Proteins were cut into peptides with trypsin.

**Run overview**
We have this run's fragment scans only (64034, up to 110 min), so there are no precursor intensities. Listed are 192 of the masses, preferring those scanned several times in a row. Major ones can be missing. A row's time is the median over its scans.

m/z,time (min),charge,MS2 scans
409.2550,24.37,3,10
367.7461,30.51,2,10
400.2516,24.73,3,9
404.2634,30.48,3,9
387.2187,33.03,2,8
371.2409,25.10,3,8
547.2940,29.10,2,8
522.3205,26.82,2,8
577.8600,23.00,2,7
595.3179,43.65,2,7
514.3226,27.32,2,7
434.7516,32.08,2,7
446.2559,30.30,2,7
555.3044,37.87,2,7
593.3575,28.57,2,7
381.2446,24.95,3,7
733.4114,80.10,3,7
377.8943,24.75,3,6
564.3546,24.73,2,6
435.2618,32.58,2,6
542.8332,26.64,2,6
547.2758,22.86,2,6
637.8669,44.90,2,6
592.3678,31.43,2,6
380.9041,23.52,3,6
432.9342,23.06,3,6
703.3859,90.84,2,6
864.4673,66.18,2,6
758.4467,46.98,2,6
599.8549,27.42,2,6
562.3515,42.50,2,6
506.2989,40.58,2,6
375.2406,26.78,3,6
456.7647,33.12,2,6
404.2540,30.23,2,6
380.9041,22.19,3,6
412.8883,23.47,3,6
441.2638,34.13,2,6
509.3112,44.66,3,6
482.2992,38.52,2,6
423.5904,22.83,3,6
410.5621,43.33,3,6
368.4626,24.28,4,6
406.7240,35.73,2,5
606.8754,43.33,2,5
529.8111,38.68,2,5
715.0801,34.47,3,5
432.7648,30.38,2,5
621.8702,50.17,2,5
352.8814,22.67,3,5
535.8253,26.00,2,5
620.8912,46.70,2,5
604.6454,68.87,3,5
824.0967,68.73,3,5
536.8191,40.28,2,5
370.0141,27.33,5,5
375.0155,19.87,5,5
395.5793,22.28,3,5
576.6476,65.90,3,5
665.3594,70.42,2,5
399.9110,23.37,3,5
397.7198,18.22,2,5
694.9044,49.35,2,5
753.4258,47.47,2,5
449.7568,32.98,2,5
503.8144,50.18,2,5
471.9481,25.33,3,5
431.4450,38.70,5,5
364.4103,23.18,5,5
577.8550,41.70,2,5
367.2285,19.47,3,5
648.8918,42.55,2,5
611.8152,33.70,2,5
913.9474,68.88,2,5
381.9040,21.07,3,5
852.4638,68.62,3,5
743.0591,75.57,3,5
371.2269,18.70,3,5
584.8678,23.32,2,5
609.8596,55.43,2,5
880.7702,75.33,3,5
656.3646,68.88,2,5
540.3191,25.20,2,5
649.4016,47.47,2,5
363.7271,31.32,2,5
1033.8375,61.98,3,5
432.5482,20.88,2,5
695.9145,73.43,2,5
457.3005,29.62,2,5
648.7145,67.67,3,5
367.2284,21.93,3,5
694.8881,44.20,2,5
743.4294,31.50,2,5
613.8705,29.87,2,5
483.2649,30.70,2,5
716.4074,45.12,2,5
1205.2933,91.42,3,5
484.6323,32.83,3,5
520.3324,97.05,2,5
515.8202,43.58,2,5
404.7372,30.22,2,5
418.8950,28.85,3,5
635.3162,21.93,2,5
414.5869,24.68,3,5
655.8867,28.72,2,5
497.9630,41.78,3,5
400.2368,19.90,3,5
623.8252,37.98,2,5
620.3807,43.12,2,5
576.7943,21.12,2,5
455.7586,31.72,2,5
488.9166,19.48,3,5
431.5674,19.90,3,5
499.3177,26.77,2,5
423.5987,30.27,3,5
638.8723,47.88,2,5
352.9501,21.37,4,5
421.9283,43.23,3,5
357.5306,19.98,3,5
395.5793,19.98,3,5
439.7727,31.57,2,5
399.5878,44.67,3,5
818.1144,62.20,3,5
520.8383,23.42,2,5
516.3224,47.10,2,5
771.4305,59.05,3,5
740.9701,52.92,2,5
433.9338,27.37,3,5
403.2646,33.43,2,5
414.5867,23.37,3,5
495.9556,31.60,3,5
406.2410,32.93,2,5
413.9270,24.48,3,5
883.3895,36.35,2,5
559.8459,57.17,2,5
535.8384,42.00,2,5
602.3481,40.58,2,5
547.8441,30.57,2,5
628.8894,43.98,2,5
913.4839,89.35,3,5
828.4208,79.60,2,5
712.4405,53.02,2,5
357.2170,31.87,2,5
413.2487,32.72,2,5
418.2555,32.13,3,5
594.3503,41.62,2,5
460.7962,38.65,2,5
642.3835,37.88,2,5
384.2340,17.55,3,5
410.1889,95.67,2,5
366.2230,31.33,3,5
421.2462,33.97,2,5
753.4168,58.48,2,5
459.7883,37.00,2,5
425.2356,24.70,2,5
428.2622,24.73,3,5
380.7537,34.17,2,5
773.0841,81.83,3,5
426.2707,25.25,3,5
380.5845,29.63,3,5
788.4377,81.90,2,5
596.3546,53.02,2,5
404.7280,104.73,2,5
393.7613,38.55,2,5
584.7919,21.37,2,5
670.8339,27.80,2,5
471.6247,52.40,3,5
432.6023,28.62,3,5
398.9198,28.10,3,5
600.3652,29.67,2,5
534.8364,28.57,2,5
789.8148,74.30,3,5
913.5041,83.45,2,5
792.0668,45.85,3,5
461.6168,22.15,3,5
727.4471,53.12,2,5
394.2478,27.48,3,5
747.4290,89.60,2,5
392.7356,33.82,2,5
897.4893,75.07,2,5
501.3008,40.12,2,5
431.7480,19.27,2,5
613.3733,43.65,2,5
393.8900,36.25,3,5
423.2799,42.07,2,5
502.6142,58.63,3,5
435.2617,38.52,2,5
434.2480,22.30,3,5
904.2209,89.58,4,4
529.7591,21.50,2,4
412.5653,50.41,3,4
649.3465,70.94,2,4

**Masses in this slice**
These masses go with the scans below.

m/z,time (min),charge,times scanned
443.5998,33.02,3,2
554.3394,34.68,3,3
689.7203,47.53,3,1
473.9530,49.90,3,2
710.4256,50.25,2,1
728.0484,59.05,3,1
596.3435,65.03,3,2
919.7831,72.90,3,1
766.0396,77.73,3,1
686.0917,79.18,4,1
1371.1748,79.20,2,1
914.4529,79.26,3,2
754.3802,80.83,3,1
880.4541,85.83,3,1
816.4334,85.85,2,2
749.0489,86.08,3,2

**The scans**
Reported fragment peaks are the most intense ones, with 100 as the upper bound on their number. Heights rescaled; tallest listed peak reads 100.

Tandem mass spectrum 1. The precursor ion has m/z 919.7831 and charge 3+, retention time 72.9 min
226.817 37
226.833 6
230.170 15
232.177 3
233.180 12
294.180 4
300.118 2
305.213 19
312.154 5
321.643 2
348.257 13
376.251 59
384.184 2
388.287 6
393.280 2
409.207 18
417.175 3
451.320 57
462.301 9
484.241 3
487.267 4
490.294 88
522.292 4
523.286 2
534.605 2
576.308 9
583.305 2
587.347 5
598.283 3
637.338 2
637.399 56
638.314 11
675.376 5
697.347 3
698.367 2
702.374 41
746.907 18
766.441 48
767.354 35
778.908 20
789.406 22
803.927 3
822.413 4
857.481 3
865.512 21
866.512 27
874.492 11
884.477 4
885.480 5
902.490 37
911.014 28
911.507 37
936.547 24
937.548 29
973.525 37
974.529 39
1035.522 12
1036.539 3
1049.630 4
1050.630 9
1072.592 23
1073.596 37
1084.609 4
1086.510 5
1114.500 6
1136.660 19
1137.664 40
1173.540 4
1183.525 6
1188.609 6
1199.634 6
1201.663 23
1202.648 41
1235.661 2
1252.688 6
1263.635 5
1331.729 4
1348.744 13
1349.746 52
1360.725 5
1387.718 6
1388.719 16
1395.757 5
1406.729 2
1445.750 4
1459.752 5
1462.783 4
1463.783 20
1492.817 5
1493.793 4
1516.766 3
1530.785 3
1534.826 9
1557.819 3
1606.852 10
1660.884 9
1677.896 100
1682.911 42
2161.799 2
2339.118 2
Leading candidate: [TMTpro]-MSDEPSYSPPVDIGGVM[Oxidation]VGGTVSR
Est. probability: 0.90
Ion assignments:
| m/z | ion |
|---|---|
| 305.213 | tag ion |
| 523.286 | b2 |
| 576.308 | y6 |
| 638.314 | b3 |
| 675.376 | y7 |
| 746.907 | y16-CH4SO++ |
| 767.354 | b4 |
| 778.908 | y16++ |
| 822.413 | y8 |
| 857.481 | y9-CH4SO |
| 1035.522 | y11 |
| 1084.609 | y12-CH4SO |
| 1086.510 | a7 |
| 1114.500 | b7 |
| 1183.525 | b8-H2O |
| 1199.634 | y13-CH4SO |
| 1263.635 | y13 |
| 1395.757 | y15-CH4SO |
| 1459.752 | y15 |
Apparently also in the isolation window: [TMTpro]-ANPDSLAVEWK[TMTpro] (2+), giving y1 451.320, b2 490.294, b3 587.347, y2 637.399, b4 702.374, y3 766.441, b5 789.406, y4 865.512, b6 902.490, y5 936.547, b7 973.525, y6 1049.630, b8 1072.592, y7 1136.660, y9 1348.744, b10 1387.718, y10 1462.783

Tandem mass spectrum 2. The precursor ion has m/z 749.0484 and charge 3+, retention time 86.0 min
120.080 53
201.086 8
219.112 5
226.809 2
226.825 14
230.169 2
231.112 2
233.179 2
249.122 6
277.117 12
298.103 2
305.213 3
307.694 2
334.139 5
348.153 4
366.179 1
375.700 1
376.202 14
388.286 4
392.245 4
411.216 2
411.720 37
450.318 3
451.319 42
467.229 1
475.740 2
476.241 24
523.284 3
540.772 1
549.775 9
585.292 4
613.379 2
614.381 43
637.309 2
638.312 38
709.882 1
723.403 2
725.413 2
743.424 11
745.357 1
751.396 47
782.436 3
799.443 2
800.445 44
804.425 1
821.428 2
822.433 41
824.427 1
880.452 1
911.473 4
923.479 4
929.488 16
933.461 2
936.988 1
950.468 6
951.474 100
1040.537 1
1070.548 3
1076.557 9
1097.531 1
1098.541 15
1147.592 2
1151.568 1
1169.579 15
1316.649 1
Leading candidate: [TMTpro]-SMDLAEFAFEGEYK[TMTpro]
Est. probability: 0.99
Ion assignments:
| m/z | ion |
|---|---|
| 120.080 | immonium F |
| 201.086 | int(AE) |
| 219.112 | int(FA) |
| 249.122 | int(EF-CO) |
| 277.117 | int(EF) |
| 305.213 | tag ion |
| 307.694 | y2++ |
| 334.139 | int(FEG) |
| 348.153 | int(AEF) |
| 366.179 | int(FAF) |
| 392.245 | b1 |
| 451.319 | y1 |
| 523.284 | b2 |
| 614.381 | y2 |
| 638.312 | b3 |
| 723.403 | a4 |
| 725.413 | y3-H2O |
| 743.424 | y3 |
| 751.396 | b4 |
| 782.436 | y4-H2O |
| 800.445 | y4 |
| 822.433 | b5 |
| 911.473 | y5-H2O |
| 923.479 | a6 |
| 929.488 | y5 |
| 933.461 | b6-H2O |
| 951.474 | b6 |
| 1070.548 | a7 |
| 1076.557 | y6 |
| 1098.541 | b7 |
| 1147.592 | y7 |
| 1151.568 | b8-H2O |
| 1169.579 | b8 |
| 1316.649 | b9 |

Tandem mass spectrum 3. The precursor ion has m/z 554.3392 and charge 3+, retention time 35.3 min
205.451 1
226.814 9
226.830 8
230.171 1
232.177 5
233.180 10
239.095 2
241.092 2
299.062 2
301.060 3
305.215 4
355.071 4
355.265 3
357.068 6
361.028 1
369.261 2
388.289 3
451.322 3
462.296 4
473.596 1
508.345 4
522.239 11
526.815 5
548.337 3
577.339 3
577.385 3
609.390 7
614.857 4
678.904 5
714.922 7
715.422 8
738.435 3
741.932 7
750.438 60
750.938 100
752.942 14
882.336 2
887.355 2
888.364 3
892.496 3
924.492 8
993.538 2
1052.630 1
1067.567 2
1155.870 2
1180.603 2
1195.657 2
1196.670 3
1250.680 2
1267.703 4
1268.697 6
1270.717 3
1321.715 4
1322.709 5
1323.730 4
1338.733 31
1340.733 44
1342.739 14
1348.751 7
Leading candidate: [TMTpro]-K[TMTpro]GEETGK[TMTpro]
Est. probability: 0.90
Ion assignments:
| m/z | ion |
|---|---|
| 305.215 | tag ion |
| 369.261 | b1++ |
| 451.322 | y1 |
| 462.296 | b3++ |
| 508.345 | y2 |
| 526.815 | b4++ |
| 548.337 | parent-H2O+++ |
| 577.339 | b5++ |
| 609.390 | y3 |
| 738.435 | y4 |
| 924.492 | y6 |
| 1052.630 | b4 |

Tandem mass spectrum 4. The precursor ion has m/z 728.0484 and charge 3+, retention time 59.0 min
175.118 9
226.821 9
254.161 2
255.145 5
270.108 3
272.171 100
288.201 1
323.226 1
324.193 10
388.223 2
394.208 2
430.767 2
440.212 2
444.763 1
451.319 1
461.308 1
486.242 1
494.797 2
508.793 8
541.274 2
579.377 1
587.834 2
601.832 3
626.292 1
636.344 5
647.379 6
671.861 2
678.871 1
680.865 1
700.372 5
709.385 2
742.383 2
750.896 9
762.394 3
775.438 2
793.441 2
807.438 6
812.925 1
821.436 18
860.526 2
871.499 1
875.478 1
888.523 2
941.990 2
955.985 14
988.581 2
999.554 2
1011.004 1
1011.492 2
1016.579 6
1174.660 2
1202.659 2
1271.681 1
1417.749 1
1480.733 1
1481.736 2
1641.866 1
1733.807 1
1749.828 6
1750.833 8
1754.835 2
Leading candidate: no reliable match

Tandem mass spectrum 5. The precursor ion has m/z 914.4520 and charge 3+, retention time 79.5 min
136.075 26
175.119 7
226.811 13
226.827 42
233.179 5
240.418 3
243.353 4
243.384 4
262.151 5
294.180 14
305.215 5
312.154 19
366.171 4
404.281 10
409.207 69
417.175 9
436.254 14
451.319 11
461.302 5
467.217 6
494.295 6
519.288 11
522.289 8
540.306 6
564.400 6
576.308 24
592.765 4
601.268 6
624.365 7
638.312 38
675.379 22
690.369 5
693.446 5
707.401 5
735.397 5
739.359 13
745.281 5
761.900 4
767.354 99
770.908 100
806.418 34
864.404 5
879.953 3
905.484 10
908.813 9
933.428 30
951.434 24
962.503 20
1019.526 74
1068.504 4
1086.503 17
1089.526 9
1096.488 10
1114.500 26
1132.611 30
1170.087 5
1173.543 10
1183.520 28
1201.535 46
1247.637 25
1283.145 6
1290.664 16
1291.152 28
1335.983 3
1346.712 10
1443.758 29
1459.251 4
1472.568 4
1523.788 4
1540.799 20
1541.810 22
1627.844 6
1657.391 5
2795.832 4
Compared with scan 1, the neutral mass is about 15.99 Da lighter. The peaks in common include scan 1's b3, b4, b7, y6 and y7. Moved by the same mass, divided by the ion's charge: scan 1's y8 to 806.418, y11 to 1019.526, y13 to 1247.637, y15 to 1443.758, y16++ to 770.908.
Leading candidate: [TMTpro]-MSDEPSYSPPVDIGGVMVGGTVSR
Est. probability: 0.99
Ion assignments:
| m/z | ion |
|---|---|
| 136.075 | immonium Y |
| 175.119 | y1 |
| 262.151 | y2 |
| 294.180 | int(PPV) |
| 305.215 | tag ion |
| 312.154 | int(PVD) |
| 409.207 | int(PPVD) |
| 436.254 | b1 |
| 519.288 | y5 |
| 522.289 | int(PPVDI) |
| 576.308 | y6 |
| 638.312 | b3 |
| 675.379 | y7 |
| 739.359 | a4 |
| 761.900 | y16-H2O++ |
| 767.354 | b4 |
| 770.908 | y16++ |
| 806.418 | y8 |
| 864.404 | b5 |
| 905.484 | y9 |
| 933.428 | b6-H2O |
| 951.434 | b6 |
| 962.503 | y10 |
| 1019.526 | y11 |
| 1086.503 | a7 |
| 1096.488 | b7-H2O |
| 1114.500 | b7 |
| 1132.611 | y12 |
| 1173.543 | a8 |
| 1183.520 | b8-H2O |
| 1201.535 | b8 |
| 1247.637 | y13 |
| 1346.712 | y14 |
| 1443.758 | y15 |
| 1523.788 | y16-NH3 |
| 1540.799 | y16 |
| 1541.810 | y16 13C |
| 1627.844 | y17 |

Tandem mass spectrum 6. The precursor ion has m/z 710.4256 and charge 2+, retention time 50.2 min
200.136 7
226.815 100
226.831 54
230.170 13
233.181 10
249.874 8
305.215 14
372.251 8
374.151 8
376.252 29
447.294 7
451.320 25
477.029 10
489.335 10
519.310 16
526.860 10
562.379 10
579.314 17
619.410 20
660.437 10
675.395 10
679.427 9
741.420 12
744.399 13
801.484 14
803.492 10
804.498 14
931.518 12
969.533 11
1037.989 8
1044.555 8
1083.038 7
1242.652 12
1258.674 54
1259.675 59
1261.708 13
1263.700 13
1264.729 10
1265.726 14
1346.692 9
Leading candidate: [TMTpro]-ALHDLDK[TMTpro]
Est. probability: 0.80
Lower-ranked matches: something unlisted (0.20)
Ion assignments:
| m/z | ion |
|---|---|
| 305.215 | tag ion |
| 376.252 | b1 |
| 451.320 | y1 |
| 489.335 | b2 |
| 679.427 | y3 |
| 741.420 | b4 |
| 931.518 | y5 |
| 969.533 | b6 |

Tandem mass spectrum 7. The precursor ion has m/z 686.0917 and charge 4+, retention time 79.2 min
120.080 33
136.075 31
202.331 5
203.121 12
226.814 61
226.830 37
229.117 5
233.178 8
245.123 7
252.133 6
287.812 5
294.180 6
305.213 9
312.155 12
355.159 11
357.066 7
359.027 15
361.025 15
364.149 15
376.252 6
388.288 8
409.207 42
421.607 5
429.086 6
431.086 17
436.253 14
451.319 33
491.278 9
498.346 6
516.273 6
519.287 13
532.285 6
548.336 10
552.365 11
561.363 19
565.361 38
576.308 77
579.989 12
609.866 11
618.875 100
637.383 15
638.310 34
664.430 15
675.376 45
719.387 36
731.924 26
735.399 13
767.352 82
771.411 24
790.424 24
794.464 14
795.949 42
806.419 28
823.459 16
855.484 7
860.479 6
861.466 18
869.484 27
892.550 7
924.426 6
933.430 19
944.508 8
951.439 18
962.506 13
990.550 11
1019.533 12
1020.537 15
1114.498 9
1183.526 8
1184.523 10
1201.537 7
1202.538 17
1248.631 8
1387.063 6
Same neutral mass as scan 5, in a different charge state and at about the same time. The peaks in common include scan 5's b7, b8, y5, y6, y7, y8, y10 and y11.
Leading candidate: [TMTpro]-MSDEPSYSPPVDIGGVMVGGTVSR
Est. probability: 0.99
Ion assignments:
| m/z | ion |
|---|---|
| 136.075 | immonium Y |
| 245.123 | y2-NH3 |
| 294.180 | int(PPV) |
| 305.213 | tag ion |
| 312.155 | int(PVD) |
| 409.207 | int(PPVD) |
| 436.253 | b1 |
| 519.287 | y5 |
| 576.308 | y6 |
| 638.310 | b3 |
| 675.376 | y7 |
| 767.352 | b4 |
| 806.419 | y8 |
| 933.430 | b6-H2O |
| 951.439 | b6 |
| 962.506 | y10 |
| 1019.533 | y11 |
| 1020.537 | y11 13C |
| 1114.498 | b7 |
| 1183.526 | b8-H2O |
| 1184.523 | b8-H2O 13C |
| 1201.537 | b8 |

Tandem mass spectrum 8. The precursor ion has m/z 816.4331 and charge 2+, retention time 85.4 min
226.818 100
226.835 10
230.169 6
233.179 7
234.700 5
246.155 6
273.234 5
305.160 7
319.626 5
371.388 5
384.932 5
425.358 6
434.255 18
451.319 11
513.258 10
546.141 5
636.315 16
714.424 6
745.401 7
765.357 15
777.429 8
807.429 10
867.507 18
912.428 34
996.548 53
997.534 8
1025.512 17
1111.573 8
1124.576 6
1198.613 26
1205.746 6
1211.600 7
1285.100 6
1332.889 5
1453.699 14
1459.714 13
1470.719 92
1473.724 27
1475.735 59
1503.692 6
Leading candidate: [TMTpro]-ESDEFLVSVFR
Est. probability: 0.99
Ion assignments:
| m/z | ion |
|---|---|
| 305.160 | y2-NH3 |
| 434.255 | b1 |
| 636.315 | b3 |
| 765.357 | b4 |
| 807.429 | parent-H2O++ |
| 867.507 | y7 |
| 912.428 | b5 |
| 996.548 | y8 |
| 1025.512 | b6 |
| 1111.573 | y9 |
| 1124.576 | b7 |
| 1198.613 | y10 |
| 1211.600 | b8 |

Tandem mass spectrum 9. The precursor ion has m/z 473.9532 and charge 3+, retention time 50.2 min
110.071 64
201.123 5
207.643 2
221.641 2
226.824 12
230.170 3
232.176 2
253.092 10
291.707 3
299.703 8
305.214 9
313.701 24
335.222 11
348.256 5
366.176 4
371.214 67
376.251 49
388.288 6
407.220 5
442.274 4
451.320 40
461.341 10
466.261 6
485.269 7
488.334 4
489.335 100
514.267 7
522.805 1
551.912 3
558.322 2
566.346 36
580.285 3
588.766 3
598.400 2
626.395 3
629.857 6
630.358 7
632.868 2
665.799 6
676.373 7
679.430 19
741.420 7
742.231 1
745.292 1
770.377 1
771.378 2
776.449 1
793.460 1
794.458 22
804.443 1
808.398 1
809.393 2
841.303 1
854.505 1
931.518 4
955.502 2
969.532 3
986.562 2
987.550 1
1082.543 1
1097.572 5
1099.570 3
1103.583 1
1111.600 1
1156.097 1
Leading candidate: [TMTpro]-ALHDLDK[TMTpro]
Est. probability: 0.99
Ion assignments:
| m/z | ion |
|---|---|
| 110.071 | immonium H |
| 253.092 | int(HD) |
| 305.214 | tag ion |
| 313.701 | b3++ |
| 348.256 | a1 |
| 366.176 | int(LHD) |
| 371.214 | b4++ |
| 376.251 | b1 |
| 451.320 | y1 |
| 461.341 | a2 |
| 466.261 | y5++ |
| 485.269 | b6++ |
| 489.335 | b2 |
| 522.805 | y6++ |
| 566.346 | y2 |
| 598.400 | a3 |
| 626.395 | b3 |
| 679.430 | y3 |
| 741.420 | b4 |
| 776.449 | y4-H2O |
| 794.458 | y4 |
| 854.505 | b5 |
| 931.518 | y5 |
| 969.532 | b6 |

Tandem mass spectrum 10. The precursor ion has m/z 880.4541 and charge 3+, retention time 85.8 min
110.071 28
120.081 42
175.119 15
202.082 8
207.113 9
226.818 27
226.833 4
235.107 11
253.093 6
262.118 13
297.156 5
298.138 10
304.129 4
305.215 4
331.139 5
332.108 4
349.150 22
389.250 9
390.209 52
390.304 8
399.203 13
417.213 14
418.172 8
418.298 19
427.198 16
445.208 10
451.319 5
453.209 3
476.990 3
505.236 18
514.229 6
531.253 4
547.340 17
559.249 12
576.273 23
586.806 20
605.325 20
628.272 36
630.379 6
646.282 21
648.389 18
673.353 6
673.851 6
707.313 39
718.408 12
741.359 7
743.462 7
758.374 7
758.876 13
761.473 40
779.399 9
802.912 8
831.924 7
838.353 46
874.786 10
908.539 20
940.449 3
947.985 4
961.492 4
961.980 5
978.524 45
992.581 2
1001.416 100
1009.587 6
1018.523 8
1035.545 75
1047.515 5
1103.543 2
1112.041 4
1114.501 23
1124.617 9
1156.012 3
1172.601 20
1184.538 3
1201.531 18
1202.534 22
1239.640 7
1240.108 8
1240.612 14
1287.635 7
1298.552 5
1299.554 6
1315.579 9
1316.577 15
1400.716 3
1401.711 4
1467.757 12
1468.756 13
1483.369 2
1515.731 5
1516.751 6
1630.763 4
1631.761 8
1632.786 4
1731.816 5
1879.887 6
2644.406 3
Leading candidate: [TMTpro]-IETLFTN[Deamidated]DLDHGPYISETLR
Est. probability: 0.99
Ion assignments:
| m/z | ion |
|---|---|
| 110.071 | immonium H |
| 120.081 | immonium F |
| 175.119 | y1 |
| 305.215 | tag ion |
| 332.108 | int(TN[Deamidated]D) |
| 389.250 | y3 |
| 390.304 | a1 |
| 418.298 | b1 |
| 547.340 | b2 |
| 586.806 | y10++ |
| 605.325 | y5 |
| 630.379 | b3-H2O |
| 648.389 | b3 |
| 718.408 | y6 |
| 741.359 | y19+++ |
| 743.462 | b4-H2O |
| 758.374 | y13++ |
| 758.876 | y13++ 13C |
| 761.473 | b4 |
| 802.912 | b11++ |
| 874.786 | parent-NH3+++ |
| 908.539 | b5 |
| 978.524 | y8 |
| 1009.587 | b6 |
| 1018.523 | y9-NH3 |
| 1035.545 | y9 |
| 1124.617 | b7 |
| 1172.601 | y10 |
| 1239.640 | b8 |
| 1287.635 | y11 |
| 1400.716 | y12 |
| 1401.711 | y12 13C |
| 1467.757 | b10 |
| 1468.756 | b10 13C |
| 1515.731 | y13 |
| 1630.763 | y14 |
| 1631.761 | y14 13C |
| 1731.816 | y15 |

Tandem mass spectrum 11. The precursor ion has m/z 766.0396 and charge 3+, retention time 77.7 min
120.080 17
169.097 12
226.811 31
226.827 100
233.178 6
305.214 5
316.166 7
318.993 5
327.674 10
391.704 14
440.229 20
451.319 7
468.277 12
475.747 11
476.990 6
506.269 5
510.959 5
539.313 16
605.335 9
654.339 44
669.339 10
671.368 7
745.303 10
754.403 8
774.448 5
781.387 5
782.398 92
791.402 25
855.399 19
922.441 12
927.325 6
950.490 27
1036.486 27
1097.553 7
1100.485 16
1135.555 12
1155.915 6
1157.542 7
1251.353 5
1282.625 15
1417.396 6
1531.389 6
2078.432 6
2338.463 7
Leading candidate: [TMTpro]-YADQPAFVNMGEVM[Oxidation]TFR
Est. probability: 0.99
Ion assignments:
| m/z | ion |
|---|---|
| 120.080 | immonium F |
| 305.214 | tag ion |
| 316.166 | int(PAF) |
| 468.277 | b1 |
| 506.269 | y4-CH4SO |
| 539.313 | b2 |
| 605.335 | y5-CH4SO |
| 654.339 | b3 |
| 669.339 | y5 |
| 754.403 | a4 |
| 782.398 | b4 |
| 791.402 | y7-CH4SO |
| 855.399 | y7 |
| 922.441 | y8-CH4SO |
| 950.490 | b6 |
| 1036.486 | y9-CH4SO |
| 1097.553 | b7 |
| 1100.485 | y9 |
| 1135.555 | y10-CH4SO |
| 1282.625 | y11-CH4SO |

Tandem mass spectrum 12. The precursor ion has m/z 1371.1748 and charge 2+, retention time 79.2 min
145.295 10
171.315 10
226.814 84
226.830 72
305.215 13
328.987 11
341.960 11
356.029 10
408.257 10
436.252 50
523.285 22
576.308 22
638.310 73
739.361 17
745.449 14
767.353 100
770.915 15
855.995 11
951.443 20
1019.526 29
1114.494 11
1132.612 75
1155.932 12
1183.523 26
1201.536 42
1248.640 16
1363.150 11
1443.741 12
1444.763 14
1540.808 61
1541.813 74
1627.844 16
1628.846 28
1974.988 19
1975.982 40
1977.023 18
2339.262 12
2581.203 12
The same neutral mass as scan 5, in a different charge state and at about the same time. Recurring here: scan 5's b8, y6, y11, y12, y15, y16, y16++ and y17.
Leading candidate: [TMTpro]-MSDEPSYSPPVDIGGVMVGGTVSR
Est. probability: 0.90
Ion assignments:
| m/z | ion |
|---|---|
| 305.215 | tag ion |
| 408.257 | a1 |
| 436.252 | b1 |
| 523.285 | b2 |
| 576.308 | y6 |
| 638.310 | b3 |
| 739.361 | a4 |
| 767.353 | b4 |
| 770.915 | y16++ |
| 951.443 | b6 |
| 1019.526 | y11 |
| 1114.494 | b7 |
| 1132.612 | y12 |
| 1183.523 | b8-H2O |
| 1201.536 | b8 |
| 1443.741 | y15 |
| 1540.808 | y16 |
| 1541.813 | y16 13C |
| 1627.844 | y17 |
| 1628.846 | y17 13C |
| 1974.988 | y20 |
| 1975.982 | y20 13C |

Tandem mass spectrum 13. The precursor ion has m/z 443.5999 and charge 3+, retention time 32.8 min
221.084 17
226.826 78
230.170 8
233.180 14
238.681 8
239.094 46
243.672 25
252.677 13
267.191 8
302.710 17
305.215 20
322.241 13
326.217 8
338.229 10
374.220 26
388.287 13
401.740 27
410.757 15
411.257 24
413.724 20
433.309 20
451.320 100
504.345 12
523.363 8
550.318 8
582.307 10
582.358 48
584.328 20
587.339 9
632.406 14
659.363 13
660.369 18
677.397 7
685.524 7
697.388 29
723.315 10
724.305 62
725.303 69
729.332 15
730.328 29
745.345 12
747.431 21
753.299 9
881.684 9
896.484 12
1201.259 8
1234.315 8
Leading candidate: [TMTpro]-KAGADMK[TMTpro]
Est. probability: 0.50
Lower-ranked matches: K[TMTpro]AGADMK[TMTpro] (0.30); something unlisted (0.20)
The fragments leave the site open.
Ion assignments for the first candidate:
| m/z | ion |
|---|---|
| 243.672 | b2-H2O++ |
| 252.677 | b2++ |
| 305.215 | tag ion |
| 374.220 | b5++ |
| 433.309 | b1 |
| 451.320 | y1 |
| 504.345 | b2 |
| 582.358 | y2 |
| 632.406 | b4 |
| 697.388 | y3 |
| 747.431 | b5 |
| 896.484 | y6 |

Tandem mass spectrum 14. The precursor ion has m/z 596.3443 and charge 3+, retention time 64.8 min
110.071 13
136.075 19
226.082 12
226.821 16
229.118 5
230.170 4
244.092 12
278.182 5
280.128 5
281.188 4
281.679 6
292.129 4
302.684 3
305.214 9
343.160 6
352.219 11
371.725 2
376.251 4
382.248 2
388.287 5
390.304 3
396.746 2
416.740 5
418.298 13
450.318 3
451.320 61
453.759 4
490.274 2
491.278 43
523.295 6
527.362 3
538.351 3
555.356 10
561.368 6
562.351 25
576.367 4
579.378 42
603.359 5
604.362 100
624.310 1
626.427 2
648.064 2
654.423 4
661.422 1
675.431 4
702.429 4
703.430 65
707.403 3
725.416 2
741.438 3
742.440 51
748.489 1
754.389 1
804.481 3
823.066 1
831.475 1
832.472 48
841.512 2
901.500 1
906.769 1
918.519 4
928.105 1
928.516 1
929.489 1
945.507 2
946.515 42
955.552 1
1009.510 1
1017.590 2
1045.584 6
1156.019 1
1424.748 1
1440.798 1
Leading candidate: [TMTpro]-ADIVENVYQK[TMTpro]
Est. probability: 0.99
Ion assignments:
| m/z | ion |
|---|---|
| 136.075 | immonium Y |
| 226.082 | int(EN-H2O) |
| 229.118 | int(DI) |
| 244.092 | int(EN) |
| 281.679 | y2-NH3++ |
| 292.129 | int(YQ) |
| 305.214 | tag ion |
| 343.160 | int(VEN) |
| 371.725 | y3++ |
| 376.251 | b1 |
| 451.320 | y1 |
| 491.278 | b2 |
| 561.368 | y2-H2O |
| 562.351 | y2-NH3 |
| 576.367 | a3 |
| 579.378 | y2 |
| 604.362 | b3 |
| 675.431 | a4 |
| 703.430 | b4 |
| 725.416 | y3-NH3 |
| 742.440 | y3 |
| 804.481 | a5 |
| 832.472 | b5 |
| 841.512 | y4 |
| 918.519 | a6 |
| 929.489 | b6-NH3 |
| 946.515 | b6 |
| 955.552 | y5 |
| 1017.590 | a7 |
| 1045.584 | b7 |

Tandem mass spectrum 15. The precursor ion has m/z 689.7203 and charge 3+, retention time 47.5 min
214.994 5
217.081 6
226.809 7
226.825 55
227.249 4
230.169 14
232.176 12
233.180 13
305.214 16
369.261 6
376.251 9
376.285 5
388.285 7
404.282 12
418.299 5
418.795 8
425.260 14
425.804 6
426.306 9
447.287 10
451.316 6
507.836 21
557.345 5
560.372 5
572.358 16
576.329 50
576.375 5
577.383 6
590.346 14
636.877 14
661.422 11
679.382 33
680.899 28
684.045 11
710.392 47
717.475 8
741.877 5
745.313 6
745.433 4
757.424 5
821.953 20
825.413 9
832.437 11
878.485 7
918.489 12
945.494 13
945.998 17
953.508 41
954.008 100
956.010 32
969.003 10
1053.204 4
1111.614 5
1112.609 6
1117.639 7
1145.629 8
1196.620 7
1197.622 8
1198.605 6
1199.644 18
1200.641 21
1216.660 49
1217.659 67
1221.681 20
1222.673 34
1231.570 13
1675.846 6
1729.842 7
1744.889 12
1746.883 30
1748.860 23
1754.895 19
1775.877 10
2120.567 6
Leading candidate: [TMTpro]-VK[TMTpro]YNEDVGELHR
Est. probability: 0.99
Ion assignments:
| m/z | ion |
|---|---|
| 305.214 | tag ion |
| 376.285 | a1 |
| 404.282 | b1 |
| 418.795 | b2++ |
| 425.260 | y3 |
| 557.345 | b4++ |
| 679.382 | b6++ |
| 684.045 | parent-NH3+++ |
| 710.392 | y6 |
| 757.424 | b8++ |
| 821.953 | b9++ |
| 825.413 | y7 |
| 832.437 | y11++ |
| 878.485 | b10++ |
| 1231.570 | y10 |

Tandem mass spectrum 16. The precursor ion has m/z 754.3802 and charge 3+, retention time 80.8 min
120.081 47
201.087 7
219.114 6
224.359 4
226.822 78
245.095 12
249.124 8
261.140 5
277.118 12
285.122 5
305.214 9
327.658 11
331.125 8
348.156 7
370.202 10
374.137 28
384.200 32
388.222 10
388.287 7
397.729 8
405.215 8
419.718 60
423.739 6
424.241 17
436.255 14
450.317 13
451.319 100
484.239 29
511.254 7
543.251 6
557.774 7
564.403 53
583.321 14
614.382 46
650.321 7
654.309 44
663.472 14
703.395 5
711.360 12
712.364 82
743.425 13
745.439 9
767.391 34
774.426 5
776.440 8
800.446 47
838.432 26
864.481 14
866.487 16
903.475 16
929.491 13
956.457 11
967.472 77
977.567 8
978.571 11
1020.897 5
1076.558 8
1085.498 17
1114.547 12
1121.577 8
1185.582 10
Against scan 2, this peptide measures about 16.00 Da heavier. Recurring here: that scan's y1, y2, y3, y4, y5 and y6. Shifted by that mass: that scan's b3 to 654.309, b4 to 767.391, b5 to 838.432, b6 to 967.472, b7 to 1114.547.
Leading candidate: [TMTpro]-SM[Oxidation]DLAEFAFEGEYK[TMTpro]
Est. probability: 0.99
Ion assignments:
| m/z | ion |
|---|---|
| 120.081 | immonium F |
| 201.087 | int(AE) |
| 219.114 | int(FA) |
| 249.124 | int(EF-CO) |
| 277.118 | int(EF) |
| 305.214 | tag ion |
| 348.156 | int(AEF) |
| 451.319 | y1 |
| 614.382 | y2 |
| 654.309 | b3 |
| 703.395 | b4-CH4SO |
| 743.425 | y3 |
| 767.391 | b4 |
| 774.426 | b5-CH4SO |
| 800.446 | y4 |
| 838.432 | b5 |
| 903.475 | b6-CH4SO |
| 929.491 | y5 |
| 967.472 | b6 |
| 1076.558 | y6 |
| 1114.547 | b7 |
| 1121.577 | b8-CH4SO |
| 1185.582 | b8 |
Apparently also in the isolation window: [TMTpro]-MFEPM[Oxidation]ELTNDAVIK[TMTpro] (3+), giving y2 564.403, b2 583.321, y3 663.472, b3 712.364, b5 956.457, b6 1085.498

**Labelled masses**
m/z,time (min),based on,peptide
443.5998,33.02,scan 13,[TMTpro]-KAGADMK[TMTpro] (only a guess)
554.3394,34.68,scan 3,[TMTpro]-K[TMTpro]GEETGK[TMTpro]
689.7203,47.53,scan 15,[TMTpro]-VK[TMTpro]YNEDVGELHR
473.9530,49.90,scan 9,[TMTpro]-ALHDLDK[TMTpro]
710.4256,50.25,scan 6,[TMTpro]-ALHDLDK[TMTpro] (uncertain)
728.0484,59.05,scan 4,unknown
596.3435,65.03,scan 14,[TMTpro]-ADIVENVYQK[TMTpro]
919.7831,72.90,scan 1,[TMTpro]-MSDEPSYSPPVDIGGVM[Oxidation]VGGTVSR
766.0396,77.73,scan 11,[TMTpro]-YADQPAFVNMGEVM[Oxidation]TFR
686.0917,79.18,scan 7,[TMTpro]-MSDEPSYSPPVDIGGVMVGGTVSR
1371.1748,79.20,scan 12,[TMTpro]-MSDEPSYSPPVDIGGVMVGGTVSR
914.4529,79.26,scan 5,[TMTpro]-MSDEPSYSPPVDIGGVMVGGTVSR
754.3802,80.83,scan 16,[TMTpro]-SM[Oxidation]DLAEFAFEGEYK[TMTpro]
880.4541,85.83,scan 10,[TMTpro]-IETLFTN[Deamidated]DLDHGPYISETLR
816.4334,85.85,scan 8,[TMTpro]-ESDEFLVSVFR
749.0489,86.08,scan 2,[TMTpro]-SMDLAEFAFEGEYK[TMTpro]